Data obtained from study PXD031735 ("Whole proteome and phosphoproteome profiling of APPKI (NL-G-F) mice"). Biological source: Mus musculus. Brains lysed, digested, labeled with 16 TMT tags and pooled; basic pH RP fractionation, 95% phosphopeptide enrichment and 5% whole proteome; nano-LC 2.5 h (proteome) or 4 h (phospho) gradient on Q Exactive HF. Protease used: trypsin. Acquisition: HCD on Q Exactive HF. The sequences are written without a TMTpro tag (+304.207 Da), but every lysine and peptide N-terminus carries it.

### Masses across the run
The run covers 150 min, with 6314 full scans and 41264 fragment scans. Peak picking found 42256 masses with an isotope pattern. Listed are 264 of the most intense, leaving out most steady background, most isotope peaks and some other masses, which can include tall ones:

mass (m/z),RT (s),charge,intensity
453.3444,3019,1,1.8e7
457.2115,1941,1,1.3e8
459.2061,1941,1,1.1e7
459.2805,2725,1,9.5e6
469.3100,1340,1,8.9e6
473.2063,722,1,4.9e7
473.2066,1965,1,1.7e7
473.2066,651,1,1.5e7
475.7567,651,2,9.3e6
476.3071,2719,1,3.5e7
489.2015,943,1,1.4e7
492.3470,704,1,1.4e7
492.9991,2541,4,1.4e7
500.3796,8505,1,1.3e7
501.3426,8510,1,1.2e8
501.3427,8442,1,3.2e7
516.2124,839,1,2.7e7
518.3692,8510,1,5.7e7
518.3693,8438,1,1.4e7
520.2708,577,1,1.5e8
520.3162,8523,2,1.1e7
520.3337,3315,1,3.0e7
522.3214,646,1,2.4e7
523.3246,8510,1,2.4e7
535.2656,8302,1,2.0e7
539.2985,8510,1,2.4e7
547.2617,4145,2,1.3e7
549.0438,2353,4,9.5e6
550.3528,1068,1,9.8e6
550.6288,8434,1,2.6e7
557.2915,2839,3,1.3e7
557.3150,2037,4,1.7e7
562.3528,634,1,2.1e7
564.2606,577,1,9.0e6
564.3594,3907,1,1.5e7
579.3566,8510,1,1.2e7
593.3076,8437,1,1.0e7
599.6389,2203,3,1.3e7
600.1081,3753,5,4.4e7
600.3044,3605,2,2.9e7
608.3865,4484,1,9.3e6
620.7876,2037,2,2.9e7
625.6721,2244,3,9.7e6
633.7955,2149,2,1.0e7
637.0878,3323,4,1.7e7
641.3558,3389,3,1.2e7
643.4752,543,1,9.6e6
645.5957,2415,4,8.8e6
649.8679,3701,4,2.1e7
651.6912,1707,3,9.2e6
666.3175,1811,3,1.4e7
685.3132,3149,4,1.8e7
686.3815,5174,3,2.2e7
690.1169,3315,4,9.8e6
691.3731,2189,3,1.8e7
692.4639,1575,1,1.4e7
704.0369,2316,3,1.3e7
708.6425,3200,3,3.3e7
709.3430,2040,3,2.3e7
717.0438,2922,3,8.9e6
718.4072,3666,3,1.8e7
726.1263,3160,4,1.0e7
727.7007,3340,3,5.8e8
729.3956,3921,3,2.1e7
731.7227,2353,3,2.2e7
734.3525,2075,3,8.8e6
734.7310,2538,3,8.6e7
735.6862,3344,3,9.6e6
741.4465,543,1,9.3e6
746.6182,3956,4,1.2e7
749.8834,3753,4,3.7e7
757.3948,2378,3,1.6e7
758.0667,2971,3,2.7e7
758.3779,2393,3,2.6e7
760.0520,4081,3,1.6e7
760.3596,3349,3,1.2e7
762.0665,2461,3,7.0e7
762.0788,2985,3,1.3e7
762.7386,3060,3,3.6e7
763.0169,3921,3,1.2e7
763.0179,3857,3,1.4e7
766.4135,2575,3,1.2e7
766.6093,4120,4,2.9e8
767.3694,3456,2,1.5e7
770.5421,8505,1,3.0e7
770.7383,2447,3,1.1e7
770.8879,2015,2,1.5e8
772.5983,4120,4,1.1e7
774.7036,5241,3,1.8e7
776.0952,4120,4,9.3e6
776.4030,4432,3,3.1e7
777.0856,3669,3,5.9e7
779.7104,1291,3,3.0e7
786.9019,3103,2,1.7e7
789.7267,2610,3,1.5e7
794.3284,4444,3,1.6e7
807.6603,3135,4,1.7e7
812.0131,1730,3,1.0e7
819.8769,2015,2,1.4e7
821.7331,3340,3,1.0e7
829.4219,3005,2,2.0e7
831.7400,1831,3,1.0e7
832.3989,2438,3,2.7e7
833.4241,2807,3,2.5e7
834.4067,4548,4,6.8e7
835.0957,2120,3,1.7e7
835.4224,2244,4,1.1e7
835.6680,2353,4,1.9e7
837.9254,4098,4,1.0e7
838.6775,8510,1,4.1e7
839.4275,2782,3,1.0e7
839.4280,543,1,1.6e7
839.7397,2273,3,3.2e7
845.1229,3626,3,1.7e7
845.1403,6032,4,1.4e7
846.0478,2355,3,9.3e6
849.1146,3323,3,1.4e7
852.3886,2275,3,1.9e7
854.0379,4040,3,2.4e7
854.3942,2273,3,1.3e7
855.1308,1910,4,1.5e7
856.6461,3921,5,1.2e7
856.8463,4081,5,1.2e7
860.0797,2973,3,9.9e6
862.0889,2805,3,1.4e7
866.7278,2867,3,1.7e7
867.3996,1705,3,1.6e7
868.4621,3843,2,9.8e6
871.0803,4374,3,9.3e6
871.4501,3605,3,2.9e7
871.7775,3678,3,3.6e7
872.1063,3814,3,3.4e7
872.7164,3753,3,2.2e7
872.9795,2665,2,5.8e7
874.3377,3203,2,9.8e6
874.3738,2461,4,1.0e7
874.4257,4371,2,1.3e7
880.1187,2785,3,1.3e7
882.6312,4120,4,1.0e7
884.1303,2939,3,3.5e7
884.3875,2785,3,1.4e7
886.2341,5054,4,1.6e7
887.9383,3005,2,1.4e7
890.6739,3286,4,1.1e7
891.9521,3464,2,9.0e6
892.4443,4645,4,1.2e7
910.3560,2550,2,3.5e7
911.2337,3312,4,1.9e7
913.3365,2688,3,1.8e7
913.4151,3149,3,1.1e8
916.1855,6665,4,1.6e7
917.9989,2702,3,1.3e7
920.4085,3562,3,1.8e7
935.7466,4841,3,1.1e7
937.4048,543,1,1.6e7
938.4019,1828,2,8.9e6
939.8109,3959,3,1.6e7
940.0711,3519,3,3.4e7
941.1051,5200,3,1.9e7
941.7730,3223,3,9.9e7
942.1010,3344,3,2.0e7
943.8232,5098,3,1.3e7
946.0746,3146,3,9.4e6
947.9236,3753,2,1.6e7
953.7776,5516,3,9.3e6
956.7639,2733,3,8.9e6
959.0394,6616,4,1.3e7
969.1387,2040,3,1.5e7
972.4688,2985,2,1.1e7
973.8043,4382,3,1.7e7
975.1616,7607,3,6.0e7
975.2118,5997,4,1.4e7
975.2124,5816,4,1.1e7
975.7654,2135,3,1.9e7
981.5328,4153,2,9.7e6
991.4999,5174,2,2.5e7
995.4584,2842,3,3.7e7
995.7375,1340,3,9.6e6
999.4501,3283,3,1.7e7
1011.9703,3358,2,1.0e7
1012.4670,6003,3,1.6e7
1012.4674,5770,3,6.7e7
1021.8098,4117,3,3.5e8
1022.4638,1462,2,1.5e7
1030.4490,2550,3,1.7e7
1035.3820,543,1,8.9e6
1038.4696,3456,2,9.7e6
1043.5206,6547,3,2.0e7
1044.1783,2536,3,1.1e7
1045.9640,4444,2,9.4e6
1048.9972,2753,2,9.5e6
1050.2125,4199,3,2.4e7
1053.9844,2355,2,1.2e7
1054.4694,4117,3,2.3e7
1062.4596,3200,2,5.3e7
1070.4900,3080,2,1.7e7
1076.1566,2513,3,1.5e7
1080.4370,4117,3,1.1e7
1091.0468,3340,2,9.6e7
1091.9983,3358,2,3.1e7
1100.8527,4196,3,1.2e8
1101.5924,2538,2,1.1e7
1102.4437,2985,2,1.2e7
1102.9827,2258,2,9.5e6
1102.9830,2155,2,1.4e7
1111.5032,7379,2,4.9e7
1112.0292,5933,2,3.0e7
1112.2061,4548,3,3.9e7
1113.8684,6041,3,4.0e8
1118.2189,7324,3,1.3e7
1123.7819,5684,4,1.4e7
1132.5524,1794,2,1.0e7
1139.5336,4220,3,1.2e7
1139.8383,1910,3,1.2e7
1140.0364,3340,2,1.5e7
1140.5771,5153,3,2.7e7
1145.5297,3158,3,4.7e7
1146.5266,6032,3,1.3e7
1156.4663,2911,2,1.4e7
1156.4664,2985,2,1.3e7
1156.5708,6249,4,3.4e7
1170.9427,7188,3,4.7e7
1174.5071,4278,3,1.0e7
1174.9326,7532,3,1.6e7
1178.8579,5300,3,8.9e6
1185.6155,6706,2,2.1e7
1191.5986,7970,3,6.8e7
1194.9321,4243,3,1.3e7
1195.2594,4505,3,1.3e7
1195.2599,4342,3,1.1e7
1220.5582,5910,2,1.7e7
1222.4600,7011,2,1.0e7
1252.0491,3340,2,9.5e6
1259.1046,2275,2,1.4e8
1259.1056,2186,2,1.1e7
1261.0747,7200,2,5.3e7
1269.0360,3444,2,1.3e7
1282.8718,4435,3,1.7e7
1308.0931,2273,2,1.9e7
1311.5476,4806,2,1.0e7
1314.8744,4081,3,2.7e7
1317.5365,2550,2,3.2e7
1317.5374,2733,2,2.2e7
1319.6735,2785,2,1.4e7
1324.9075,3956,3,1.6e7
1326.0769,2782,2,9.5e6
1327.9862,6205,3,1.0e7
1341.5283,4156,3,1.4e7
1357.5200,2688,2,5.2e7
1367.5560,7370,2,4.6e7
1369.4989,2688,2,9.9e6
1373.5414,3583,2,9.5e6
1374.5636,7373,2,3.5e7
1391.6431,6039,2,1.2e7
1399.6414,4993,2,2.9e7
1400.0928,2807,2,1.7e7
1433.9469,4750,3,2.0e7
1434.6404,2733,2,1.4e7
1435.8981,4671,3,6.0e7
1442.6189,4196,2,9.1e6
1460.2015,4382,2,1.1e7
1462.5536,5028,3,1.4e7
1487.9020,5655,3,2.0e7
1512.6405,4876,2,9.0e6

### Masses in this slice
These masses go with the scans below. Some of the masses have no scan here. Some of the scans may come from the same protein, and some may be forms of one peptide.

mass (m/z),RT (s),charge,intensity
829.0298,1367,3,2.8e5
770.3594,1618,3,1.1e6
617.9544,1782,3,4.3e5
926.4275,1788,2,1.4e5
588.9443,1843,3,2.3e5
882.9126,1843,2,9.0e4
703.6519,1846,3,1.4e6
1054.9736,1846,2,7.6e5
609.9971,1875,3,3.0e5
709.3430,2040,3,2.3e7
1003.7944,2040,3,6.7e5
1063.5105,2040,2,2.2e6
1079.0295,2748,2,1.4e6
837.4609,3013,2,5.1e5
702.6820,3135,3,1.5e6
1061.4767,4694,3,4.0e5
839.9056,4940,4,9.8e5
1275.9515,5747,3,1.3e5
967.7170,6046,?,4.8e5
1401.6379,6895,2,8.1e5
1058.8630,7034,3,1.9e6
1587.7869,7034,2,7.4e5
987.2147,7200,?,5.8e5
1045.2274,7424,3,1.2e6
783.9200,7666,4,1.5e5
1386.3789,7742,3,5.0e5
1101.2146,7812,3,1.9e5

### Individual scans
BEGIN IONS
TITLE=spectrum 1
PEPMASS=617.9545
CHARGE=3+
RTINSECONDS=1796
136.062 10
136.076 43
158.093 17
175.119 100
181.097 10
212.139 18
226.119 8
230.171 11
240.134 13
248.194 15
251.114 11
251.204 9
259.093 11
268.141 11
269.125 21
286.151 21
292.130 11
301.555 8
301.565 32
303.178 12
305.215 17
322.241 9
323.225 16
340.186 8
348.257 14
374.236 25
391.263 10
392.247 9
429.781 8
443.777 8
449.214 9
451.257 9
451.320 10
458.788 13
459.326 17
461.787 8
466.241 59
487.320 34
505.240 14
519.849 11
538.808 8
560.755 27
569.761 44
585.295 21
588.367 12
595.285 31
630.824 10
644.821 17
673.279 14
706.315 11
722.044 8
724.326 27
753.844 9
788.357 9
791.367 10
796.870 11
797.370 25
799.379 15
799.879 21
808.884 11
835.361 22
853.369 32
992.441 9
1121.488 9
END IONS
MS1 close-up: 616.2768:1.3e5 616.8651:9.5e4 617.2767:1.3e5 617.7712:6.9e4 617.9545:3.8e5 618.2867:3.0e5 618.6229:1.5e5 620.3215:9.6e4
Shortlist:
- S[Phospho]IEEREEEYQR - confident
Source protein: R3H domain-containing protein 2 (R3hdm2, Q80TM6) (or a close relative)
Interpreted peaks: 175.119 -> y1, 303.178 -> y2, 466.241 -> y3, 595.285 -> y4, 724.326 -> y5, 853.369 -> y6, 505.240 -> y7++, 569.761 -> y8++, 585.295 -> b2, 158.093 -> y1-NH3, 286.151 -> y2-NH3, 449.214 -> y3-NH3, 706.315 -> y5-H2O, 835.361 -> y6-H2O, 992.441 -> y7-NH3, 1121.488 -> y8-NH3, 560.755 -> y8-H2O++, 487.320 -> b2-H3PO4, 451.257 -> b5-H3PO4++, 644.821 -> b8-H3PO4++, 259.093 -> EE internal, 292.130 -> YQ internal, 136.076 -> immonium Y, 305.215 -> tag ion

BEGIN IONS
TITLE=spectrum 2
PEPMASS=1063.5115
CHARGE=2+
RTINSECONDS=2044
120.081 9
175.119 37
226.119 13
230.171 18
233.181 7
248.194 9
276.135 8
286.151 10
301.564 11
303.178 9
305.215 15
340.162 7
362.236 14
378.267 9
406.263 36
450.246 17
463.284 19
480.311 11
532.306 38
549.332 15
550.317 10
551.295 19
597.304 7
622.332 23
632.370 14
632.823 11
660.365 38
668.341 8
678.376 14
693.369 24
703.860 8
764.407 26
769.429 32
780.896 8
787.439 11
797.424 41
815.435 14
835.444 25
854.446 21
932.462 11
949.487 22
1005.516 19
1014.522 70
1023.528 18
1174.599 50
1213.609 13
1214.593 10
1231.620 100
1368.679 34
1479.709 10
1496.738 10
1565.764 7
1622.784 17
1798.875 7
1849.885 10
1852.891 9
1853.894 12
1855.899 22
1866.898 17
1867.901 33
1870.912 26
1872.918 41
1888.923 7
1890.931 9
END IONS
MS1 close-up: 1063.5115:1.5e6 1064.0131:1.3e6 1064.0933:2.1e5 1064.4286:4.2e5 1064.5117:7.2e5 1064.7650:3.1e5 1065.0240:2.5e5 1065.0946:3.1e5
Shortlist:
- TGS[Phospho]QHGPQNAAAATFQR - confident
Source protein: Catenin delta-2 (Ctnnd2, O35927)
Interpreted peaks: 175.119 -> y1, 303.178 -> y2, 450.246 -> y3, 551.295 -> y4, 622.332 -> y5, 693.369 -> y6, 764.407 -> y7, 835.444 -> y8, 949.487 -> y9, 1174.599 -> y11, 1231.620 -> y12, 1368.679 -> y13, 1496.738 -> y14, 406.263 -> b1, 463.284 -> b2, 286.151 -> y2-NH3, 932.462 -> y9-NH3, 1213.609 -> y12-H2O, 1214.593 -> y12-NH3, 1479.709 -> y14-NH3, 1565.764 -> y15-H3PO4, 1622.784 -> y16-H3PO4, 532.306 -> b3-H3PO4, 660.365 -> b4-H3PO4, 797.424 -> b5-H3PO4, 854.446 -> b6-H3PO4, 597.304 -> b9-H3PO4++, 632.823 -> b10-H3PO4++, 668.341 -> b11-H3PO4++, 703.860 -> b12-H3PO4++, 378.267 -> a1, 1014.522 -> precursor-H3PO4++, 226.119 -> PQ internal, 276.135 -> FQ internal, 340.162 -> PQN internal, 120.081 -> immonium F, 305.215 -> tag ion

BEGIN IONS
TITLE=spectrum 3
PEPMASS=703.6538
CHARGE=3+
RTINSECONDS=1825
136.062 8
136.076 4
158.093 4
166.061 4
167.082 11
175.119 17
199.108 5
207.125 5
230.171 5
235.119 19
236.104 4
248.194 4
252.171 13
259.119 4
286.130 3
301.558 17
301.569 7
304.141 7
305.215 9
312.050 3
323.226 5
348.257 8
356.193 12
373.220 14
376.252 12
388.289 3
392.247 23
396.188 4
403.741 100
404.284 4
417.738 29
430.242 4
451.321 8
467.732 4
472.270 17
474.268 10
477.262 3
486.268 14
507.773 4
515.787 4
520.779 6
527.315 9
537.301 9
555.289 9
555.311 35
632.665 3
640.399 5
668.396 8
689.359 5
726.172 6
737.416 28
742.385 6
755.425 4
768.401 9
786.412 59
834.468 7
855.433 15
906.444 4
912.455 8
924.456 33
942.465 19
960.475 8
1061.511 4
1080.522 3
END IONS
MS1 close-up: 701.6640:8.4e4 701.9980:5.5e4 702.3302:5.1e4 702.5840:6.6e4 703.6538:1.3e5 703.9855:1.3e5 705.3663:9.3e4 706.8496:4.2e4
Shortlist:
- SYIS[Phospho]PHSS[Phospho]PSQTPTR - confident
Source protein: Autophagy related 2B (Atg2b, A0A1Y7VNP1)
Interpreted peaks: 175.119 -> y1, 373.220 -> y3, 474.268 -> y4, 689.359 -> y6, 786.412 -> y7, 392.247 -> b1, 555.311 -> b2, 668.396 -> b3, 158.093 -> y1-NH3, 356.193 -> y3-NH3, 768.401 -> y7-H2O, 855.433 -> y8-H3PO4, 942.465 -> y9-H3PO4, 537.301 -> b2-H2O, 737.416 -> b4-H3PO4, 834.468 -> b5-H3PO4, 486.268 -> b6-H3PO4++, 527.315 -> a2, 640.399 -> a3, 199.108 -> TP internal, 207.125 -> PH-CO internal, 235.119 -> PH internal, 136.076 -> immonium Y, 305.215 -> tag ion

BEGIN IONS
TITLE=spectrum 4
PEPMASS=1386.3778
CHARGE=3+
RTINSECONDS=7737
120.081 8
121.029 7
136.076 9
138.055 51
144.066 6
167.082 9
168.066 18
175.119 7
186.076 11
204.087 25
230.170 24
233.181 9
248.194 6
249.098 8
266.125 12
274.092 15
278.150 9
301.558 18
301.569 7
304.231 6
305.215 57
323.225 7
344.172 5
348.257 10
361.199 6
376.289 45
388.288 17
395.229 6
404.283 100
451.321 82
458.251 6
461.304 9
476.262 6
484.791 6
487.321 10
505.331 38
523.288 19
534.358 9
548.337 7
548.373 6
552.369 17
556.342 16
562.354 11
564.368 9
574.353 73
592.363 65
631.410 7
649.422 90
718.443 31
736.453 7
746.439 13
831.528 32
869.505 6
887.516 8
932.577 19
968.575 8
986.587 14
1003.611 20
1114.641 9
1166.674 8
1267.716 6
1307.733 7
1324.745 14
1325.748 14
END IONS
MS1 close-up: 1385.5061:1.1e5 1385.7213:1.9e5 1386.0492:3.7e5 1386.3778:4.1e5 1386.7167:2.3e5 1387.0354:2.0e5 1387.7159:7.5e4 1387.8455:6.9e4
Shortlist:
- VTSPPTVQSTISSS[Phospho]PIHQLSSTIGTYATLS[Phospho]PTK isolated at M+2 - unlikely
- VTSPPTVQS[Phospho]TISSSPIHQLSSTIGTYATLS[Phospho]PTK isolated at M+2 - unlikely
- VTSPPTVQST[Phospho]ISSSPIHQLSSTIGTYATLS[Phospho]PTK isolated at M+2 - unlikely
- VTSPPTVQSTISSSPIHQLS[Phospho]STIGTYATLS[Phospho]PTK isolated at M+2 - unlikely
Source protein: Catenin delta-2 (Ctnnd2, O35927), if the peptide is right
Interpreted peaks, taking the likeliest candidate: 451.321 -> y1, 552.369 -> y2, 649.422 -> y3, 404.283 -> b1, 505.331 -> b2, 592.363 -> b3, 887.516 -> b6, 986.587 -> b7, 1114.641 -> b8, 534.358 -> y2-H2O, 631.410 -> y3-H2O, 718.443 -> y4-H3PO4, 831.528 -> y5-H3PO4, 932.577 -> y6-H3PO4, 1003.611 -> y7-H3PO4, 1166.674 -> y8-H3PO4, 1267.716 -> y9-H3PO4, 1324.745 -> y10-H3PO4, 487.321 -> b2-H2O, 574.353 -> b3-H2O, 869.505 -> b6-H2O, 968.575 -> b7-H2O, 376.289 -> a1, 564.368 -> a3, 266.125 -> HQ internal, 395.229 -> PPTV internal, 476.262 -> PIHQ internal, 523.288 -> PPTVQ internal, 136.076 -> immonium Y, 305.215 -> tag ion, 1325.748 -> y10-H3PO4 isotope

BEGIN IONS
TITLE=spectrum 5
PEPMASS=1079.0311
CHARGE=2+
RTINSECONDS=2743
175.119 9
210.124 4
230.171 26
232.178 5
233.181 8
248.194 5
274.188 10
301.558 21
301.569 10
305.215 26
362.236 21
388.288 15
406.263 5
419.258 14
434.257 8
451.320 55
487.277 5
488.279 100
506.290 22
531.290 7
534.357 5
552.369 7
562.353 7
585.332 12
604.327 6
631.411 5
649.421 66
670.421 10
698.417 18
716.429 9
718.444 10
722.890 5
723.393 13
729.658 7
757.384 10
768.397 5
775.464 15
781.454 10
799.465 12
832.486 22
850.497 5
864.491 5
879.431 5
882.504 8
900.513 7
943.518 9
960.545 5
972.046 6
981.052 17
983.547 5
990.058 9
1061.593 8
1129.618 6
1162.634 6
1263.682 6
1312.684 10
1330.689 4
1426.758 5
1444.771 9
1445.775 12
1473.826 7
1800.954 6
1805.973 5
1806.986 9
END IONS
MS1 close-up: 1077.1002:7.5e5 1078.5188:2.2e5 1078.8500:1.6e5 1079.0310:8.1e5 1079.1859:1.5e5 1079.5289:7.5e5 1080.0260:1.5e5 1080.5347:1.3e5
Shortlist:
- GGS[Phospho]PLTTTQGGS[Phospho]PTK - probable
Source protein: Catenin delta-2 (Ctnnd2, O35927)
Interpreted peaks: 451.320 -> y1, 552.369 -> y2, 649.421 -> y3, 362.236 -> b1, 419.258 -> b2, 534.357 -> y2-H2O, 631.411 -> y3-H2O, 718.444 -> y4-H3PO4, 775.464 -> y5-H3PO4, 832.486 -> y6-H3PO4, 960.545 -> y7-H3PO4, 1061.593 -> y8-H3PO4, 1162.634 -> y9-H3PO4, 1263.682 -> y10-H3PO4, 1473.826 -> y12-H3PO4, 488.279 -> b3-H3PO4, 585.332 -> b4-H3PO4, 698.417 -> b5-H3PO4, 799.465 -> b6-H3PO4, 879.431 -> b6-H2O, 900.513 -> b7-H3PO4, 1129.618 -> b9-H3PO4, 305.215 -> tag ion

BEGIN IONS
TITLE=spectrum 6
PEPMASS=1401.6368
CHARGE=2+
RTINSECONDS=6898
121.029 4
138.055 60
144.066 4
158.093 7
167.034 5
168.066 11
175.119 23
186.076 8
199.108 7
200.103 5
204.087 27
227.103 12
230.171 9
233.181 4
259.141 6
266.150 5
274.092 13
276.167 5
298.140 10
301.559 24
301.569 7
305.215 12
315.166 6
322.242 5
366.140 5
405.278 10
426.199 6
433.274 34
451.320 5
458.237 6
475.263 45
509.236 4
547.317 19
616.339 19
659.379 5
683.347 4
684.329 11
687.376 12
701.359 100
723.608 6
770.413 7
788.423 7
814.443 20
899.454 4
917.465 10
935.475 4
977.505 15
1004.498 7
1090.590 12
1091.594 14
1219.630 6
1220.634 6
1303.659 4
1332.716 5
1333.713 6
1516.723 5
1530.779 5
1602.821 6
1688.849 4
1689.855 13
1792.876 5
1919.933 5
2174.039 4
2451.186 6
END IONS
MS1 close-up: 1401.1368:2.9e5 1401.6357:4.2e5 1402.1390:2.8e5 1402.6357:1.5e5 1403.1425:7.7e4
Shortlist:
- QNS[Phospho]ATESAES[Phospho]IEIYIPEAQTR isolated at M+1 - likely
- QNSAT[Phospho]ESAES[Phospho]IEIYIPEAQTR isolated at M+1 - unlikely
- QNSATES[Phospho]AES[Phospho]IEIYIPEAQTR isolated at M+1 - unlikely
Source protein: Disks large-associated protein 1 (Dlgap1, Q9D415)
Interpreted peaks, taking the likeliest candidate: 175.119 -> y1, 276.167 -> y2, 475.263 -> y4, 701.359 -> y6, 814.443 -> y7, 977.505 -> y8, 1090.590 -> y9, 1219.630 -> y10, 1332.716 -> y11, 433.274 -> b1, 547.317 -> b2, 158.093 -> y1-NH3, 259.141 -> y2-NH3, 458.237 -> y4-NH3, 683.347 -> y6-H2O, 684.329 -> y6-NH3, 1530.779 -> y13-H3PO4, 1688.849 -> y15-H3PO4, 616.339 -> b3-H3PO4, 687.376 -> b4-H3PO4, 788.423 -> b5-H3PO4, 917.465 -> b6-H3PO4, 1004.498 -> b7-H3PO4, 405.278 -> a1, 199.108 -> PE-CO internal, 200.103 -> AQ internal, 227.103 -> PE internal, 298.140 -> PEA internal, 426.199 -> PEAQ internal, 305.215 -> tag ion, 1091.594 -> y9 isotope, 1220.634 -> y10 isotope, 1333.713 -> y11 isotope, 1689.855 -> y15-H3PO4 isotope

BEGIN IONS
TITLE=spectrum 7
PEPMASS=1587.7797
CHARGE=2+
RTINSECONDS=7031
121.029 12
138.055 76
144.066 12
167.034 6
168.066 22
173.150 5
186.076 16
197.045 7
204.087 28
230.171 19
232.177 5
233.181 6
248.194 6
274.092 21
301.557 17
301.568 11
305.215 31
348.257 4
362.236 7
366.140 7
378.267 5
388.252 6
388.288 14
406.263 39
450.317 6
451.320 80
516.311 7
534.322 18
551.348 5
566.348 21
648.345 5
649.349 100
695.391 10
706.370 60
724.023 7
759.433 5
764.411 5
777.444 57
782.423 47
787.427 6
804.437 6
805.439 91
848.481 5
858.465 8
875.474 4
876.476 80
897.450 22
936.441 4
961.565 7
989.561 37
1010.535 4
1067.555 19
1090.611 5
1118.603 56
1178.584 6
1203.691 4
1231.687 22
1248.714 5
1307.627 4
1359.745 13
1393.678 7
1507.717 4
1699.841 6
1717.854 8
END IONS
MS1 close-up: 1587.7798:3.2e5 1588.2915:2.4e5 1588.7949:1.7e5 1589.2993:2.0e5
Shortlist:
- TQDGVALEIQPLNS[Phospho]QEGLDSEDK - probable
Source protein: Plasma membrane calcium-transporting ATPase 4 (Atp2b4, Q6Q477)
Interpreted peaks: 451.320 -> y1, 566.348 -> y2, 695.391 -> y3, 782.423 -> y4, 897.450 -> y5, 1010.535 -> y6, 1067.555 -> y7, 406.263 -> b1, 534.322 -> b2, 649.349 -> b3, 706.370 -> b4, 805.439 -> b5, 876.476 -> b6, 989.561 -> b7, 1118.603 -> b8, 1231.687 -> b9, 1359.745 -> b10, 764.411 -> y4-H2O, 1178.584 -> y8-H2O, 1307.627 -> y9-NH3, 1393.678 -> y10-H3PO4, 1507.717 -> y11-H3PO4, 1717.854 -> y13-H3PO4, 516.311 -> b2-H2O, 787.427 -> b5-H2O, 858.465 -> b6-H2O, 378.267 -> a1, 777.444 -> a5, 848.481 -> a6, 961.565 -> a7, 1090.611 -> a8, 1203.691 -> a9, 305.215 -> tag ion

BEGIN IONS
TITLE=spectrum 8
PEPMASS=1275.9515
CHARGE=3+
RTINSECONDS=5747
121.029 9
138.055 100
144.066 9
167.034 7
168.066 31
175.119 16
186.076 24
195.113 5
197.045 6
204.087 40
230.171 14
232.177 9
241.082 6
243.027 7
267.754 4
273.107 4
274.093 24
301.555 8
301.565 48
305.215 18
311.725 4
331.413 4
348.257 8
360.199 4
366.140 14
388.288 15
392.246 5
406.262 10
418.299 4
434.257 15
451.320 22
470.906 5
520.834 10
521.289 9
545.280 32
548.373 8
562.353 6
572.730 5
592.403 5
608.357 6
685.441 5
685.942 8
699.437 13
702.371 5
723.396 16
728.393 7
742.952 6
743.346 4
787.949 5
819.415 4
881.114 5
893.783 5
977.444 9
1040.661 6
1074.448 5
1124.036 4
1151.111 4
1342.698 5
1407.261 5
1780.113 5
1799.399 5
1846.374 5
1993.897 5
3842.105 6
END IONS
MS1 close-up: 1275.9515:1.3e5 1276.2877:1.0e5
Shortlist:
- TTTKPFISITAQSSTESAQDAY[Phospho]M[Oxidation]DGQGQR isolated at M+2 - possible
- TTTKPFISITAQSSTES[Phospho]AQDAYM[Oxidation]DGQGQR isolated at M+2 - unlikely
- TTTKPFISITAQSS[Phospho]TESAQDAYM[Oxidation]DGQGQR isolated at M+2 - unlikely
- TTTKPFISITAQS[Phospho]STESAQDAYM[Oxidation]DGQGQR isolated at M+2 - unlikely
Source protein: Disks large-associated protein 1 (Dlgap1, Q9D415), if the peptide is right
Interpreted peaks, taking the likeliest candidate: 175.119 -> y1, 360.199 -> y3, 545.280 -> y5, 406.262 -> b1, 608.357 -> b3, 1040.661 -> b4, 520.834 -> b4++, 699.437 -> b7++, 742.952 -> b8++, 743.346 -> y7-CH4SO, 305.215 -> tag ion

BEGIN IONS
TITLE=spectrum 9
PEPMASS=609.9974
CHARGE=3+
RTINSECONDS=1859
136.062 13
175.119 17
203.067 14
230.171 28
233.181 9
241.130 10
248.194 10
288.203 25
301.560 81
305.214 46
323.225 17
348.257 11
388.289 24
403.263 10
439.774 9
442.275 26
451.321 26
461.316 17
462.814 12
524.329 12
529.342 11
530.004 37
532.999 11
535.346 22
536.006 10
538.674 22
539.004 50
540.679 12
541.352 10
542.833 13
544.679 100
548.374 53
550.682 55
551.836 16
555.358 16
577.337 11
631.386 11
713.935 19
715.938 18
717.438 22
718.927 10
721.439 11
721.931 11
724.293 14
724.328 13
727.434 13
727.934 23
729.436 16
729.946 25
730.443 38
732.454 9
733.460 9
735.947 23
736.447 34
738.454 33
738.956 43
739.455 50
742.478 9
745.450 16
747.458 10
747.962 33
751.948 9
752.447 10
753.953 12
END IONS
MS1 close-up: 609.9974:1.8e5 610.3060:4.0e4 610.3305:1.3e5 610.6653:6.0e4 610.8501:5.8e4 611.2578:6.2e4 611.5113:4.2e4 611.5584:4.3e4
Shortlist:
- RT[Phospho]ST[Phospho]LTRPK - unlikely
- RTS[Phospho]T[Phospho]LTRPK - unlikely
- RT[Phospho]STLT[Phospho]RPK - unlikely
- RTS[Phospho]TLT[Phospho]RPK - unlikely
Source protein: SH3 and PX domain-containing protein 2A (Sh3pxd2a, O89032), if the peptide is right
Interpreted peaks, taking the likeliest candidate: 451.321 -> y1, 548.374 -> y2, 403.263 -> y4++, 461.316 -> b1, 631.386 -> b3-H3PO4, 577.337 -> precursor-H3PO4+++, 305.214 -> tag ion

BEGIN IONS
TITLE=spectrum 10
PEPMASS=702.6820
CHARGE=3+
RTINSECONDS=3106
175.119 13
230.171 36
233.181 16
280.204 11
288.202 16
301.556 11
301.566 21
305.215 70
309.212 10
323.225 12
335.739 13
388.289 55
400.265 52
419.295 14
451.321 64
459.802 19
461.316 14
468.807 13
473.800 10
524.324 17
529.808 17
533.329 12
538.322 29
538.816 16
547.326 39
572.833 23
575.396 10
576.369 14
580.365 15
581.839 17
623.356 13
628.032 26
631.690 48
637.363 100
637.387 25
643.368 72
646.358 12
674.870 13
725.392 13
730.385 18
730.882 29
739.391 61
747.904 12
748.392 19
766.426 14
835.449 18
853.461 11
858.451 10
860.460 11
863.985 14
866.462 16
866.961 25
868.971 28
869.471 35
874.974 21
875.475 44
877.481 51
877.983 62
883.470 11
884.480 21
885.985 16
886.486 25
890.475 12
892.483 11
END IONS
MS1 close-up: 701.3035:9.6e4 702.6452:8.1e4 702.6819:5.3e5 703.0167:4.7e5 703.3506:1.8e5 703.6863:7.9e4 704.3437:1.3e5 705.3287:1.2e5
Shortlist:
- RRLS[Phospho]FES[Phospho]EGEK - confident
Source protein: Voltage-gated inwardly rectifying potassium channel KCNH7 (Kcnh7, Q9ER47)
Interpreted peaks: 451.321 -> y1, 580.365 -> y2, 637.387 -> y3, 766.426 -> y4, 461.316 -> b1, 309.212 -> b2++, 835.449 -> y5-H3PO4, 400.265 -> b4-H3PO4++, 473.800 -> b5-H3PO4++, 538.322 -> b6-H3PO4++, 305.215 -> tag ion

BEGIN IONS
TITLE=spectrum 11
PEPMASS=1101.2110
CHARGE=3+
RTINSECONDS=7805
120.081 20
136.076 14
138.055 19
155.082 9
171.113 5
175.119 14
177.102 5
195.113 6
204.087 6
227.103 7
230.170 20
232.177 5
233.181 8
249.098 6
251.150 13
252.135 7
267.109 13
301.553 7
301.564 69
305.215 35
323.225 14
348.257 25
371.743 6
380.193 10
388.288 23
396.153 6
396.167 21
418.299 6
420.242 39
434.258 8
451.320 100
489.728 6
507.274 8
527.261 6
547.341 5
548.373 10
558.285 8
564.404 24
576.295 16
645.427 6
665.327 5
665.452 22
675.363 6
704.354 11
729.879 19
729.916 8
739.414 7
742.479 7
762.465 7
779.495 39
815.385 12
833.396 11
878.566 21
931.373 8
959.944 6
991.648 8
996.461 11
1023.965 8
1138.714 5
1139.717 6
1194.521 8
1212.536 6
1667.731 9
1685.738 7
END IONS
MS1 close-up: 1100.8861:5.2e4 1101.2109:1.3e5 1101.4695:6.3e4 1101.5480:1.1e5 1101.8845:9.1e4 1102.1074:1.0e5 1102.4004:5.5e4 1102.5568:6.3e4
Shortlist:
- DSS[Phospho]QEYTDSTGIDLHEFLVNTLK isolated at M+1 - confident
Source protein: R3H domain-containing protein 2 (R3hdm2, Q80TM6)
Interpreted peaks: 451.320 -> y1, 564.404 -> y2, 665.452 -> y3, 779.495 -> y4, 878.566 -> y5, 991.648 -> y6, 1138.714 -> y7, 420.242 -> b1, 507.274 -> b2, 931.373 -> b5, 762.465 -> y4-NH3, 576.295 -> b3-H3PO4, 704.354 -> b4-H3PO4, 833.396 -> b5-H3PO4, 996.461 -> b6-H3PO4, 1212.536 -> b8-H3PO4, 1685.738 -> b13-H3PO4, 171.113 -> GI internal, 249.098 -> HE-H2O internal, 251.150 -> LH internal, 267.109 -> HE internal, 380.193 -> LHE internal, 527.261 -> LHEF internal, 120.081 -> immonium F, 136.076 -> immonium Y, 305.215 -> tag ion, 1139.717 -> y7 isotope

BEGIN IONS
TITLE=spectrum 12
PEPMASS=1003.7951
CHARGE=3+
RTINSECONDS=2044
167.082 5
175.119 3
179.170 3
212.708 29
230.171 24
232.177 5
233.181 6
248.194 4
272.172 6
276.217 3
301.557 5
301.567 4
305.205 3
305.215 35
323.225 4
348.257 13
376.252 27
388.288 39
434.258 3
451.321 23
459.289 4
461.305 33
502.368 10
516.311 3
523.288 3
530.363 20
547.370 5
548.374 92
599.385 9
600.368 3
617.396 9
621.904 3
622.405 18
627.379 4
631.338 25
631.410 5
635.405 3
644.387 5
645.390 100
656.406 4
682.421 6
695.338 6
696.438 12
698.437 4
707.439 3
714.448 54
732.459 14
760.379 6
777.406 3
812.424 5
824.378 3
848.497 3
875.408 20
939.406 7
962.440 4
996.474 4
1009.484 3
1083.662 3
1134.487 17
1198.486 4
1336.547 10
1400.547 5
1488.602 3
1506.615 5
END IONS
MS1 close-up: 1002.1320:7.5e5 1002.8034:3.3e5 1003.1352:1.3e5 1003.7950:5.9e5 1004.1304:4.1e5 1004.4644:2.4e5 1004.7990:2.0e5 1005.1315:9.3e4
Shortlist:
- AM[Oxidation]GDEDSGDSDTS[Phospho]PKPS[Phospho]PK - likely
- AM[Oxidation]GDEDSGDSDT[Phospho]SPKPS[Phospho]PK - unlikely
Source protein: Disks large-associated protein 1 (Dlgap1, Q9D415)
Interpreted peaks, taking the likeliest candidate: 451.321 -> y1, 548.374 -> y2, 812.424 -> y4, 376.252 -> b1, 523.288 -> b2, 695.338 -> b4, 824.378 -> b5, 939.406 -> b6, 1198.486 -> b9, 1400.547 -> b11, 530.363 -> y2-H2O, 617.396 -> y3-H3PO4, 714.448 -> y4-H3PO4, 622.405 -> y6-H3PO4++, 459.289 -> b2-CH4SO, 516.311 -> b3-CH4SO, 631.338 -> b4-CH4SO, 760.379 -> b5-CH4SO, 875.408 -> b6-CH4SO, 962.440 -> b7-CH4SO, 1134.487 -> b9-CH4SO, 1336.547 -> b11-CH4SO, 348.257 -> a1, 305.215 -> tag ion

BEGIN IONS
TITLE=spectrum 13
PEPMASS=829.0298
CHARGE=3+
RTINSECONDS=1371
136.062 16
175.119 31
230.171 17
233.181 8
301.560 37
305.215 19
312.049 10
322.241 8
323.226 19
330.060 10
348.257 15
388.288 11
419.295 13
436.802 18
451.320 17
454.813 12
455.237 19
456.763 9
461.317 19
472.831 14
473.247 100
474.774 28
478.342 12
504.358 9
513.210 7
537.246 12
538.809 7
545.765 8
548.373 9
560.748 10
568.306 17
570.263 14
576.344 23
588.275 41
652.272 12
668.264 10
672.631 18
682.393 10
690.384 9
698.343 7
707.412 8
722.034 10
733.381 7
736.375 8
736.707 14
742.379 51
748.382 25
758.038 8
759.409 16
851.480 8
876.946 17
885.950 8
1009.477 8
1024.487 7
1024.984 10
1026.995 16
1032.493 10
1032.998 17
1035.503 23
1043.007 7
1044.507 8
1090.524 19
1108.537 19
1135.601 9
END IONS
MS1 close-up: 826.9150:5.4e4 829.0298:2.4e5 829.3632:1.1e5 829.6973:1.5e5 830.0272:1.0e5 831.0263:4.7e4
Shortlist:
- RDNS[Phospho]S[Phospho]FDKDDSQM[Oxidation]R - probable
Source protein: a variant or close relative of R3H domain-containing protein 2 (R3hdm2, Q80TM6)
Interpreted peaks: 175.119 -> y1, 537.246 -> y4, 652.272 -> y5, 461.317 -> b1, 576.344 -> b2, 690.384 -> b3, 473.247 -> y4-CH4SO, 588.275 -> y5-CH4SO, 1135.601 -> y7-CH4SO, 759.409 -> b4-H3PO4, 305.215 -> tag ion

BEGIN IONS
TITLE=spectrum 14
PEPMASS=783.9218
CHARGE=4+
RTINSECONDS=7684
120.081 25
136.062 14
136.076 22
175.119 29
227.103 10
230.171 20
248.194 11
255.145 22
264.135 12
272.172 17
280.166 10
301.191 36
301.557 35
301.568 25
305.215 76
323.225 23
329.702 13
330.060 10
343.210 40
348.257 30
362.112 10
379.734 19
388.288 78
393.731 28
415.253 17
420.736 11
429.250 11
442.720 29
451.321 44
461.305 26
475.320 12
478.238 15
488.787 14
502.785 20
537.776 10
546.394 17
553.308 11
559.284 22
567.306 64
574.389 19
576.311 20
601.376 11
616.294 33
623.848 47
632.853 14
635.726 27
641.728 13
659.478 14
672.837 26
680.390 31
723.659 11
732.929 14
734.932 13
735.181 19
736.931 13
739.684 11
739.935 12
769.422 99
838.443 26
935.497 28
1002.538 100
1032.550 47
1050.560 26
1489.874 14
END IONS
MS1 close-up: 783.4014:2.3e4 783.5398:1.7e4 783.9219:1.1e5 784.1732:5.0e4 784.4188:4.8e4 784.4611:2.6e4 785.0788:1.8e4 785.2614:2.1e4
Shortlist:
- RAS[Phospho]GQAFELILKPPS[Phospho]PISEAPR - confident
Source protein: Stathmin-2 (Stmn2, P55821)
Interpreted peaks: 175.119 -> y1, 272.172 -> y2, 343.210 -> y3, 559.284 -> y5, 769.422 -> y7, 442.720 -> b5++, 478.238 -> b6++, 616.294 -> b8++, 672.837 -> b9++, 255.145 -> y2-NH3, 935.497 -> y9-H3PO4, 1032.550 -> y10-H3PO4, 732.929 -> y11-H3PO4++, 601.376 -> b3-H3PO4, 301.191 -> b3-H3PO4++, 329.702 -> b4-H3PO4++, 393.731 -> b5-H3PO4++, 429.250 -> b6-H3PO4++, 502.785 -> b7-H3PO4++, 567.306 -> b8-H3PO4++, 623.848 -> b9-H3PO4++, 680.390 -> b10-H3PO4++, 736.931 -> b11-H3PO4++, 362.112 -> PPS[Phospho] internal, 546.394 -> LK internal, 659.478 -> ILK internal, 120.081 -> immonium F, 305.215 -> tag ion

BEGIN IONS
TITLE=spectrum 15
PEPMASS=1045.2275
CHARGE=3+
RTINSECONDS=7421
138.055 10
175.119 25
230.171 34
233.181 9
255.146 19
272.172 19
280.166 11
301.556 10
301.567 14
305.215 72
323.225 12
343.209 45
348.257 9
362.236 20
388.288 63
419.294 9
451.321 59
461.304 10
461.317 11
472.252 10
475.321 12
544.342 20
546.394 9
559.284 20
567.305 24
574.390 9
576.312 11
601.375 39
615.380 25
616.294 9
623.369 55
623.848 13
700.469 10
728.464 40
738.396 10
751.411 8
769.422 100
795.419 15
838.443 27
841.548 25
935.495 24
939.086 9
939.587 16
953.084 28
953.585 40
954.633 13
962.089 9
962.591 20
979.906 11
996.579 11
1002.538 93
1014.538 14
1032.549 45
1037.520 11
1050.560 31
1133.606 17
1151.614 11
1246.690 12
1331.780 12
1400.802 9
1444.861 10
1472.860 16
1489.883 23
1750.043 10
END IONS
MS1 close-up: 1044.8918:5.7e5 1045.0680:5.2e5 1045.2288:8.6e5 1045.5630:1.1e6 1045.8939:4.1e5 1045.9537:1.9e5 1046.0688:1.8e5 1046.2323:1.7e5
Shortlist:
- RAS[Phospho]GQAFELILKPPS[Phospho]PISEAPR isolated at M+1 - probable
Source protein: Stathmin-2 (Stmn2, P55821)
Interpreted peaks: 175.119 -> y1, 272.172 -> y2, 343.209 -> y3, 472.252 -> y4, 559.284 -> y5, 769.422 -> y7, 461.317 -> b1, 616.294 -> b8++, 255.146 -> y2-NH3, 751.411 -> y7-H2O, 935.495 -> y9-H3PO4, 1032.549 -> y10-H3PO4, 601.375 -> b3-H3PO4, 1133.606 -> b8-H3PO4, 567.305 -> b8-H3PO4++, 1246.690 -> b9-H3PO4, 623.848 -> b9-H3PO4++, 1472.860 -> b11-H3PO4, 953.084 -> b12-H3PO4++, 305.215 -> tag ion, 953.585 -> b12-H3PO4++ isotope

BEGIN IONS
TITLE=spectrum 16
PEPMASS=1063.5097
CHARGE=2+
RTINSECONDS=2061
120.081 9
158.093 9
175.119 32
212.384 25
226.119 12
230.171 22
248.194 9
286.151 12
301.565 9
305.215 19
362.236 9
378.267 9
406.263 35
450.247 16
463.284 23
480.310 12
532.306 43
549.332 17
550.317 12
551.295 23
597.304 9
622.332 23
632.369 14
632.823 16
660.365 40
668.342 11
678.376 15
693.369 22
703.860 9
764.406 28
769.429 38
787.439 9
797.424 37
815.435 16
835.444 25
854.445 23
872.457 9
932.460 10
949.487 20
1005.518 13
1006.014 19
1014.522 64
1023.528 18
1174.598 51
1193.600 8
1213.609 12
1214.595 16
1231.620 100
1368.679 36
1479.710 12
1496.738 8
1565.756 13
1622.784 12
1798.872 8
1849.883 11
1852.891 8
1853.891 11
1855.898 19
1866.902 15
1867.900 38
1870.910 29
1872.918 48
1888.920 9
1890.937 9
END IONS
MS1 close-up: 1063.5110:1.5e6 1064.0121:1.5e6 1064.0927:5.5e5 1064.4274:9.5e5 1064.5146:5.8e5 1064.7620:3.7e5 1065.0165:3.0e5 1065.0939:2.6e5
The same precursor as scan 2 and at about the same time. The peaks in common include scan 2's y6, y7, y8, y9, y11, y12, y13 and y14.
Shortlist:
- TGS[Phospho]QHGPQNAAAATFQR - confident
Source protein: Catenin delta-2 (Ctnnd2, O35927)
Interpreted peaks: 175.119 -> y1, 450.247 -> y3, 551.295 -> y4, 622.332 -> y5, 693.369 -> y6, 764.406 -> y7, 835.444 -> y8, 949.487 -> y9, 1174.598 -> y11, 1231.620 -> y12, 1368.679 -> y13, 1496.738 -> y14, 406.263 -> b1, 463.284 -> b2, 158.093 -> y1-NH3, 286.151 -> y2-NH3, 932.460 -> y9-NH3, 1213.609 -> y12-H2O, 1214.595 -> y12-NH3, 1479.710 -> y14-NH3, 1565.756 -> y15-H3PO4, 1622.784 -> y16-H3PO4, 532.306 -> b3-H3PO4, 660.365 -> b4-H3PO4, 797.424 -> b5-H3PO4, 854.445 -> b6-H3PO4, 1193.600 -> b9-H3PO4, 597.304 -> b9-H3PO4++, 632.823 -> b10-H3PO4++, 668.342 -> b11-H3PO4++, 703.860 -> b12-H3PO4++, 378.267 -> a1, 1014.522 -> precursor-H3PO4++, 226.119 -> PQ internal, 120.081 -> immonium F, 305.215 -> tag ion

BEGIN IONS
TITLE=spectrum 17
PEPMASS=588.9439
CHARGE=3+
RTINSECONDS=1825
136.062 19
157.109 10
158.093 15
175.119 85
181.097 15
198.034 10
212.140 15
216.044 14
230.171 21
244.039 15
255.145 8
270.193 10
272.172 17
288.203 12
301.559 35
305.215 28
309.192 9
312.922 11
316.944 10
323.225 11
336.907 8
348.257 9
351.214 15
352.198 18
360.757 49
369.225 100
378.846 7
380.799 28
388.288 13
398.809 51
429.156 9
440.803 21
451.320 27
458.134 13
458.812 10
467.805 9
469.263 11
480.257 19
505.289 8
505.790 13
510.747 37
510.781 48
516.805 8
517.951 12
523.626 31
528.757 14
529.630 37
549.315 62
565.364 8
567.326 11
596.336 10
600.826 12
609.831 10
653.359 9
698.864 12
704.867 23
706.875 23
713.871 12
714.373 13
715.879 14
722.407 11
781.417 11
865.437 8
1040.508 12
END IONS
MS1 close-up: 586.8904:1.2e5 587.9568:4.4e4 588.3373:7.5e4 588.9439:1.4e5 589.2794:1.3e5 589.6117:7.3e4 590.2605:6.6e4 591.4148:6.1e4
Shortlist:
- GFSGQRT[Phospho]PT[Phospho]PPR - confident
Source protein: Rootletin (Crocc, Q8CJ40)
Interpreted peaks: 175.119 -> y1, 272.172 -> y2, 369.225 -> y3, 596.336 -> b3, 653.359 -> b4, 781.417 -> b5, 469.263 -> b6++, 157.109 -> y1-H2O, 158.093 -> y1-NH3, 255.145 -> y2-NH3, 351.214 -> y3-H2O, 352.198 -> y3-NH3, 549.315 -> y5-H3PO4, 510.781 -> b7-H3PO4++, 305.215 -> tag ion

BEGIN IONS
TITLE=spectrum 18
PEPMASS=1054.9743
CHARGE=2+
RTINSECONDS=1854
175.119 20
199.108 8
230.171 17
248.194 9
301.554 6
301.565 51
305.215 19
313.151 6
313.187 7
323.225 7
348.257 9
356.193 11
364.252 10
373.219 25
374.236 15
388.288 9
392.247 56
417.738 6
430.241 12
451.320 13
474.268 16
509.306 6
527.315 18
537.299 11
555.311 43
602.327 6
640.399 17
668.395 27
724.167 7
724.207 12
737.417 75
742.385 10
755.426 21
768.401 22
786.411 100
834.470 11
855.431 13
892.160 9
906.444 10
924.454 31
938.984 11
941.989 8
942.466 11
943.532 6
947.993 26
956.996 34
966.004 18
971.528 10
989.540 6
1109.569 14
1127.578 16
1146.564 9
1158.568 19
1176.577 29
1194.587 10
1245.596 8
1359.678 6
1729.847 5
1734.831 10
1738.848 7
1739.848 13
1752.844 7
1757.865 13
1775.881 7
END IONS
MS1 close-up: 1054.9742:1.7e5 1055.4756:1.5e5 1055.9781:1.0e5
The same neutral mass as scan 3, in a different charge state and at about the same time. Recurring here: that scan's b1, b2, b3, y1, y3, y4 and y7.
Shortlist:
- SYIS[Phospho]PHSS[Phospho]PSQTPTR - probable
- SYISPHS[Phospho]S[Phospho]PSQTPTR - unlikely
Source protein: Autophagy related 2B (Atg2b, A0A1Y7VNP1)
Interpreted peaks, taking the likeliest candidate: 175.119 -> y1, 373.219 -> y3, 474.268 -> y4, 602.327 -> y5, 786.411 -> y7, 392.247 -> b1, 555.311 -> b2, 668.395 -> b3, 356.193 -> y3-NH3, 768.401 -> y7-H2O, 855.431 -> y8-H3PO4, 942.466 -> y9-H3PO4, 1176.577 -> y11-H3PO4, 537.299 -> b2-H2O, 737.417 -> b4-H3PO4, 834.470 -> b5-H3PO4, 971.528 -> b6-H3PO4, 364.252 -> a1, 527.315 -> a2, 640.399 -> a3, 199.108 -> TP internal, 313.151 -> PSQ internal, 305.215 -> tag ion

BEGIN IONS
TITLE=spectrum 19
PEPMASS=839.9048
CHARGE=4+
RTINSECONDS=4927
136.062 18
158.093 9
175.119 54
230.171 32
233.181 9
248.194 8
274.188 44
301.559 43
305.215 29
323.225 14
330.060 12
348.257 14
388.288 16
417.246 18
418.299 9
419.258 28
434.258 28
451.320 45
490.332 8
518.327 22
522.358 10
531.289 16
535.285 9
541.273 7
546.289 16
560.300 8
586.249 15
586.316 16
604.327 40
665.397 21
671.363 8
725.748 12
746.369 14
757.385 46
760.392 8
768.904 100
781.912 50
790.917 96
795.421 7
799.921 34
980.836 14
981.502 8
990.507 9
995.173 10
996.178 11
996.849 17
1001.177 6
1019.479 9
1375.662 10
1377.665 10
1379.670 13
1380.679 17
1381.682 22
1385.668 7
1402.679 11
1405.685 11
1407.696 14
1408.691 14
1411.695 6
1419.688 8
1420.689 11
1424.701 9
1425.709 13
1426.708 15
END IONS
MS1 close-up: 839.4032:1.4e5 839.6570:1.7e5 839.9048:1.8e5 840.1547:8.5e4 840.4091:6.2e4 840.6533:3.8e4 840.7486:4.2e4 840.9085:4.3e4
Shortlist:
- QPEPGAPGGERSLLAAES[Phospho]AAS[Phospho]LQGAELER isolated at M+1 - unlikely
- QPEPGAPGGERS[Phospho]LLAAES[Phospho]AASLQGAELER isolated at M+1 - unlikely
- QPEPGAPGGERS[Phospho]LLAAESAAS[Phospho]LQGAELER isolated at M+1 - unlikely
Source protein: Proton myo-inositol cotransporter (Slc2a13, Q3UHK1), if the peptide is right
Interpreted peaks, taking the likeliest candidate: 175.119 -> y1, 417.246 -> y3, 546.289 -> y4, 790.917 -> b13++, 158.093 -> y1-NH3, 781.912 -> b13-H2O++, 305.215 -> tag ion

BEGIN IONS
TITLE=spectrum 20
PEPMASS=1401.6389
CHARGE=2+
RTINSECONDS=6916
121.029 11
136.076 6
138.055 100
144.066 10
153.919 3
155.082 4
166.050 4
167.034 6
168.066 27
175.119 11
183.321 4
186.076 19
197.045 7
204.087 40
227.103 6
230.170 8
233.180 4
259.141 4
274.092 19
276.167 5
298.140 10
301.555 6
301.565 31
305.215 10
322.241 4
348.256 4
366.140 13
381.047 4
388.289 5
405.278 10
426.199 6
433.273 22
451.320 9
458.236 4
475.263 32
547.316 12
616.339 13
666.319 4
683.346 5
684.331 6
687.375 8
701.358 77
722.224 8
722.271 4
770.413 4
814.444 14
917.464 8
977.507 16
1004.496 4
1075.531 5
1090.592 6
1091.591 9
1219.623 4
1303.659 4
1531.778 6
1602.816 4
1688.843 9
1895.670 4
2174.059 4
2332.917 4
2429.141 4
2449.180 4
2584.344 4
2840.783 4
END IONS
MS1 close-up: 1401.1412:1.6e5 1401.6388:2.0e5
Shortlist:
- QNS[Phospho]ATESAES[Phospho]IEIYIPEAQTR isolated at M+1 - probable
Source protein: Disks large-associated protein 1 (Dlgap1, Q9D415)
Interpreted peaks: 175.119 -> y1, 276.167 -> y2, 475.263 -> y4, 701.358 -> y6, 814.444 -> y7, 977.507 -> y8, 1090.592 -> y9, 1219.623 -> y10, 433.273 -> b1, 547.316 -> b2, 259.141 -> y2-NH3, 458.236 -> y4-NH3, 683.346 -> y6-H2O, 684.331 -> y6-NH3, 1688.843 -> y15-H3PO4, 616.339 -> b3-H3PO4, 687.375 -> b4-H3PO4, 917.464 -> b6-H3PO4, 1004.496 -> b7-H3PO4, 1075.531 -> b8-H3PO4, 405.278 -> a1, 298.140 -> PEA internal, 426.199 -> PEAQ internal, 136.076 -> immonium Y, 305.215 -> tag ion, 1091.591 -> y9 isotope

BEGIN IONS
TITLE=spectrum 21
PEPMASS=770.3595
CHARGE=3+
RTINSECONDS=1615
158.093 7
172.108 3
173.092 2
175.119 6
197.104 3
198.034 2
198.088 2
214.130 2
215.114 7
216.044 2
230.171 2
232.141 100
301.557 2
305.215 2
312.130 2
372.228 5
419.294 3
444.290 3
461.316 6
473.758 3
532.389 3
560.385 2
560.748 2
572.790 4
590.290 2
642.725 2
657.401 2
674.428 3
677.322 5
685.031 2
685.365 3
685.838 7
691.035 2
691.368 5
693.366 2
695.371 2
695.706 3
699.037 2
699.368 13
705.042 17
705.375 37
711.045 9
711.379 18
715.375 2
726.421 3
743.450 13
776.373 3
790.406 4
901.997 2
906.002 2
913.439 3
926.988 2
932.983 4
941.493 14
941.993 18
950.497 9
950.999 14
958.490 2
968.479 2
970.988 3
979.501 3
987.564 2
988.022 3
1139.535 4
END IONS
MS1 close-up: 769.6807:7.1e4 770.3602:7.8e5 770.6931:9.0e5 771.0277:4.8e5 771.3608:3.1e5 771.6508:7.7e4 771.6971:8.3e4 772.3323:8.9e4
Shortlist:
- RVNS[Phospho]PES[Phospho]ERLSTAADGR - confident
Source protein: Tau-tubulin kinase 1 (Ttbk1, Q6PCN3)
Interpreted peaks: 175.119 -> y1, 232.141 -> y2, 590.290 -> y6, 677.322 -> y7, 790.406 -> y8, 473.758 -> y9++, 461.316 -> b1, 560.385 -> b2, 674.428 -> b3, 158.093 -> y1-NH3, 214.130 -> y2-H2O, 215.114 -> y2-NH3, 572.790 -> y11-H3PO4++, 685.838 -> y13-H3PO4++, 657.401 -> b3-NH3, 743.450 -> b4-H3PO4, 372.228 -> b4-H3PO4++, 532.389 -> a2, 173.092 -> TA internal, 305.215 -> tag ion

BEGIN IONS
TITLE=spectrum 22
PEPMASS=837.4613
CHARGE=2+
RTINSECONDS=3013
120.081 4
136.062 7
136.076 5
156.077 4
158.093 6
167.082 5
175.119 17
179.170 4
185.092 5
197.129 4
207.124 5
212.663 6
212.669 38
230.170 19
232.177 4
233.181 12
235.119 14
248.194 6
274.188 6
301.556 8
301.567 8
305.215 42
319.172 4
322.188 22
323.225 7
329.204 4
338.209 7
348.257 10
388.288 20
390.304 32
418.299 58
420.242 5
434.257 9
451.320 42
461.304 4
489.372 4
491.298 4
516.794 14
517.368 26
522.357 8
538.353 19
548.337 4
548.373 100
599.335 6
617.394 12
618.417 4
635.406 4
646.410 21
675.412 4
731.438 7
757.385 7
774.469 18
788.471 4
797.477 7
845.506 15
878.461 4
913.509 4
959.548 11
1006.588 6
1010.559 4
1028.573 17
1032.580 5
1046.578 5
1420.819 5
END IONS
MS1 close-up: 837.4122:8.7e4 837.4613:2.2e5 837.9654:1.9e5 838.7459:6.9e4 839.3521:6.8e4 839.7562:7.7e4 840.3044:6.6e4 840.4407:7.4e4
Shortlist:
- LVEQANS[Phospho]PK - confident
Source protein: Pre-mRNA-splicing factor SLU7 (Slu7, Q8BHJ9)
Interpreted peaks: 451.320 -> y1, 548.373 -> y2, 418.299 -> b1, 517.368 -> b2, 646.410 -> b3, 774.469 -> b4, 845.506 -> b5, 959.548 -> b6, 617.394 -> y3-H3PO4, 731.438 -> y4-H3PO4, 1028.573 -> b7-H3PO4, 390.304 -> a1, 489.372 -> a2, 618.417 -> a3, 788.471 -> precursor-H3PO4++, 305.215 -> tag ion

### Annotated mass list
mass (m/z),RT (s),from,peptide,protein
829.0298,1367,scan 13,RDNS[Phospho]S[Phospho]FDKDDSQM[Oxidation]R,a variant or close relative of R3hdm2
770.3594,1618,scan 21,RVNS[Phospho]PES[Phospho]ERLSTAADGR,Ttbk1
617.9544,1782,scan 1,S[Phospho]IEEREEEYQR,R3hdm2 (or a close relative)
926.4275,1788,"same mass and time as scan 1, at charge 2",S[Phospho]IEEREEEYQR,R3hdm2 (or a close relative)
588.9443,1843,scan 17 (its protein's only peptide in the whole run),GFSGQRT[Phospho]PT[Phospho]PPR,Crocc (rests on one peptide)
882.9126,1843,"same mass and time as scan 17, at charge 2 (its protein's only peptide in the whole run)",GFSGQRT[Phospho]PT[Phospho]PPR,Crocc (rests on one peptide)
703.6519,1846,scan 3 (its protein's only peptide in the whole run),SYIS[Phospho]PHSS[Phospho]PSQTPTR,Atg2b (rests on one peptide)
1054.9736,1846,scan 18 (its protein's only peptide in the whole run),SYIS[Phospho]PHSS[Phospho]PSQTPTR (site uncertain),Atg2b (rests on one peptide)
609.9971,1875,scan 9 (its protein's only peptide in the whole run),RT[Phospho]ST[Phospho]LTRPK (only a guess),"Sh3pxd2a, if the peptide is right (rests on one peptide)"
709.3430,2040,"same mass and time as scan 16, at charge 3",TGS[Phospho]QHGPQNAAAATFQR,Ctnnd2
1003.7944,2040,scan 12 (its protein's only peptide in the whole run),AM[Oxidation]GDEDSGDSDTS[Phospho]PKPS[Phospho]PK (site uncertain),Dlgap1 (rests on one peptide)
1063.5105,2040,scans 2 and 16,TGS[Phospho]QHGPQNAAAATFQR,Ctnnd2
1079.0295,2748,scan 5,GGS[Phospho]PLTTTQGGS[Phospho]PTK,Ctnnd2
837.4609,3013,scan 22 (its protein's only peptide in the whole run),LVEQANS[Phospho]PK,Slu7 (rests on one peptide)
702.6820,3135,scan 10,RRLS[Phospho]FES[Phospho]EGEK,Kcnh7
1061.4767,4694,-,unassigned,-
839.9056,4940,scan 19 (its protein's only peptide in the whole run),QPEPGAPGGERSLLAAES[Phospho]AAS[Phospho]LQGAELER isolated at M+1 (only a guess),"Slc2a13, if the peptide is right (rests on one peptide)"
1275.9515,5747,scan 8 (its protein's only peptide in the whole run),TTTKPFISITAQSSTESAQDAY[Phospho]M[Oxidation]DGQGQR isolated at M+2 (only a guess),"Dlgap1, if the peptide is right (rests on one peptide)"
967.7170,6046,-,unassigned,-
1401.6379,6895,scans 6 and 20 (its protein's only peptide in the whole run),QNS[Phospho]ATESAES[Phospho]IEIYIPEAQTR isolated at M+1,Dlgap1 (rests on one peptide)
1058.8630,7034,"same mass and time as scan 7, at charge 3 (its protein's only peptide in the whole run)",TQDGVALEIQPLNS[Phospho]QEGLDSEDK,Atp2b4 (rests on one peptide)
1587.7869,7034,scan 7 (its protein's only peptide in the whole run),TQDGVALEIQPLNS[Phospho]QEGLDSEDK,Atp2b4 (rests on one peptide)
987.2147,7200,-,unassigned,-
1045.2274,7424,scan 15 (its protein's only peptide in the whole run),RAS[Phospho]GQAFELILKPPS[Phospho]PISEAPR isolated at M+1,Stmn2 (rests on one peptide)
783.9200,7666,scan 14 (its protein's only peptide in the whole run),RAS[Phospho]GQAFELILKPPS[Phospho]PISEAPR,Stmn2 (rests on one peptide)
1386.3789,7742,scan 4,VTSPPTVQSTISSS[Phospho]PIHQLSSTIGTYATLS[Phospho]PTK isolated at M+2 (only a guess),"Ctnnd2, if the peptide is right"
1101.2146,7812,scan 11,DSS[Phospho]QEYTDSTGIDLHEFLVNTLK isolated at M+1,R3hdm2

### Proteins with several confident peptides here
- Scans 1, 11 and 13: 3 peptides of R3H domain-containing protein 2 (R3hdm2, Q80TM6) or of its close relatives.
- Scans 2, 5 and 16: 2 peptides of Catenin delta-2 (Ctnnd2, O35927). These scans cover residues 262-276 and 469-485 of its 1247 residues. Scan 4 may belong here too.
- Scans 6, 12 and 20: 2 peptides of Disks large-associated protein 1 (Dlgap1, Q9D415). These scans cover residues 356-374 and 971-991 of its 992 residues. Scan 8 may belong here too.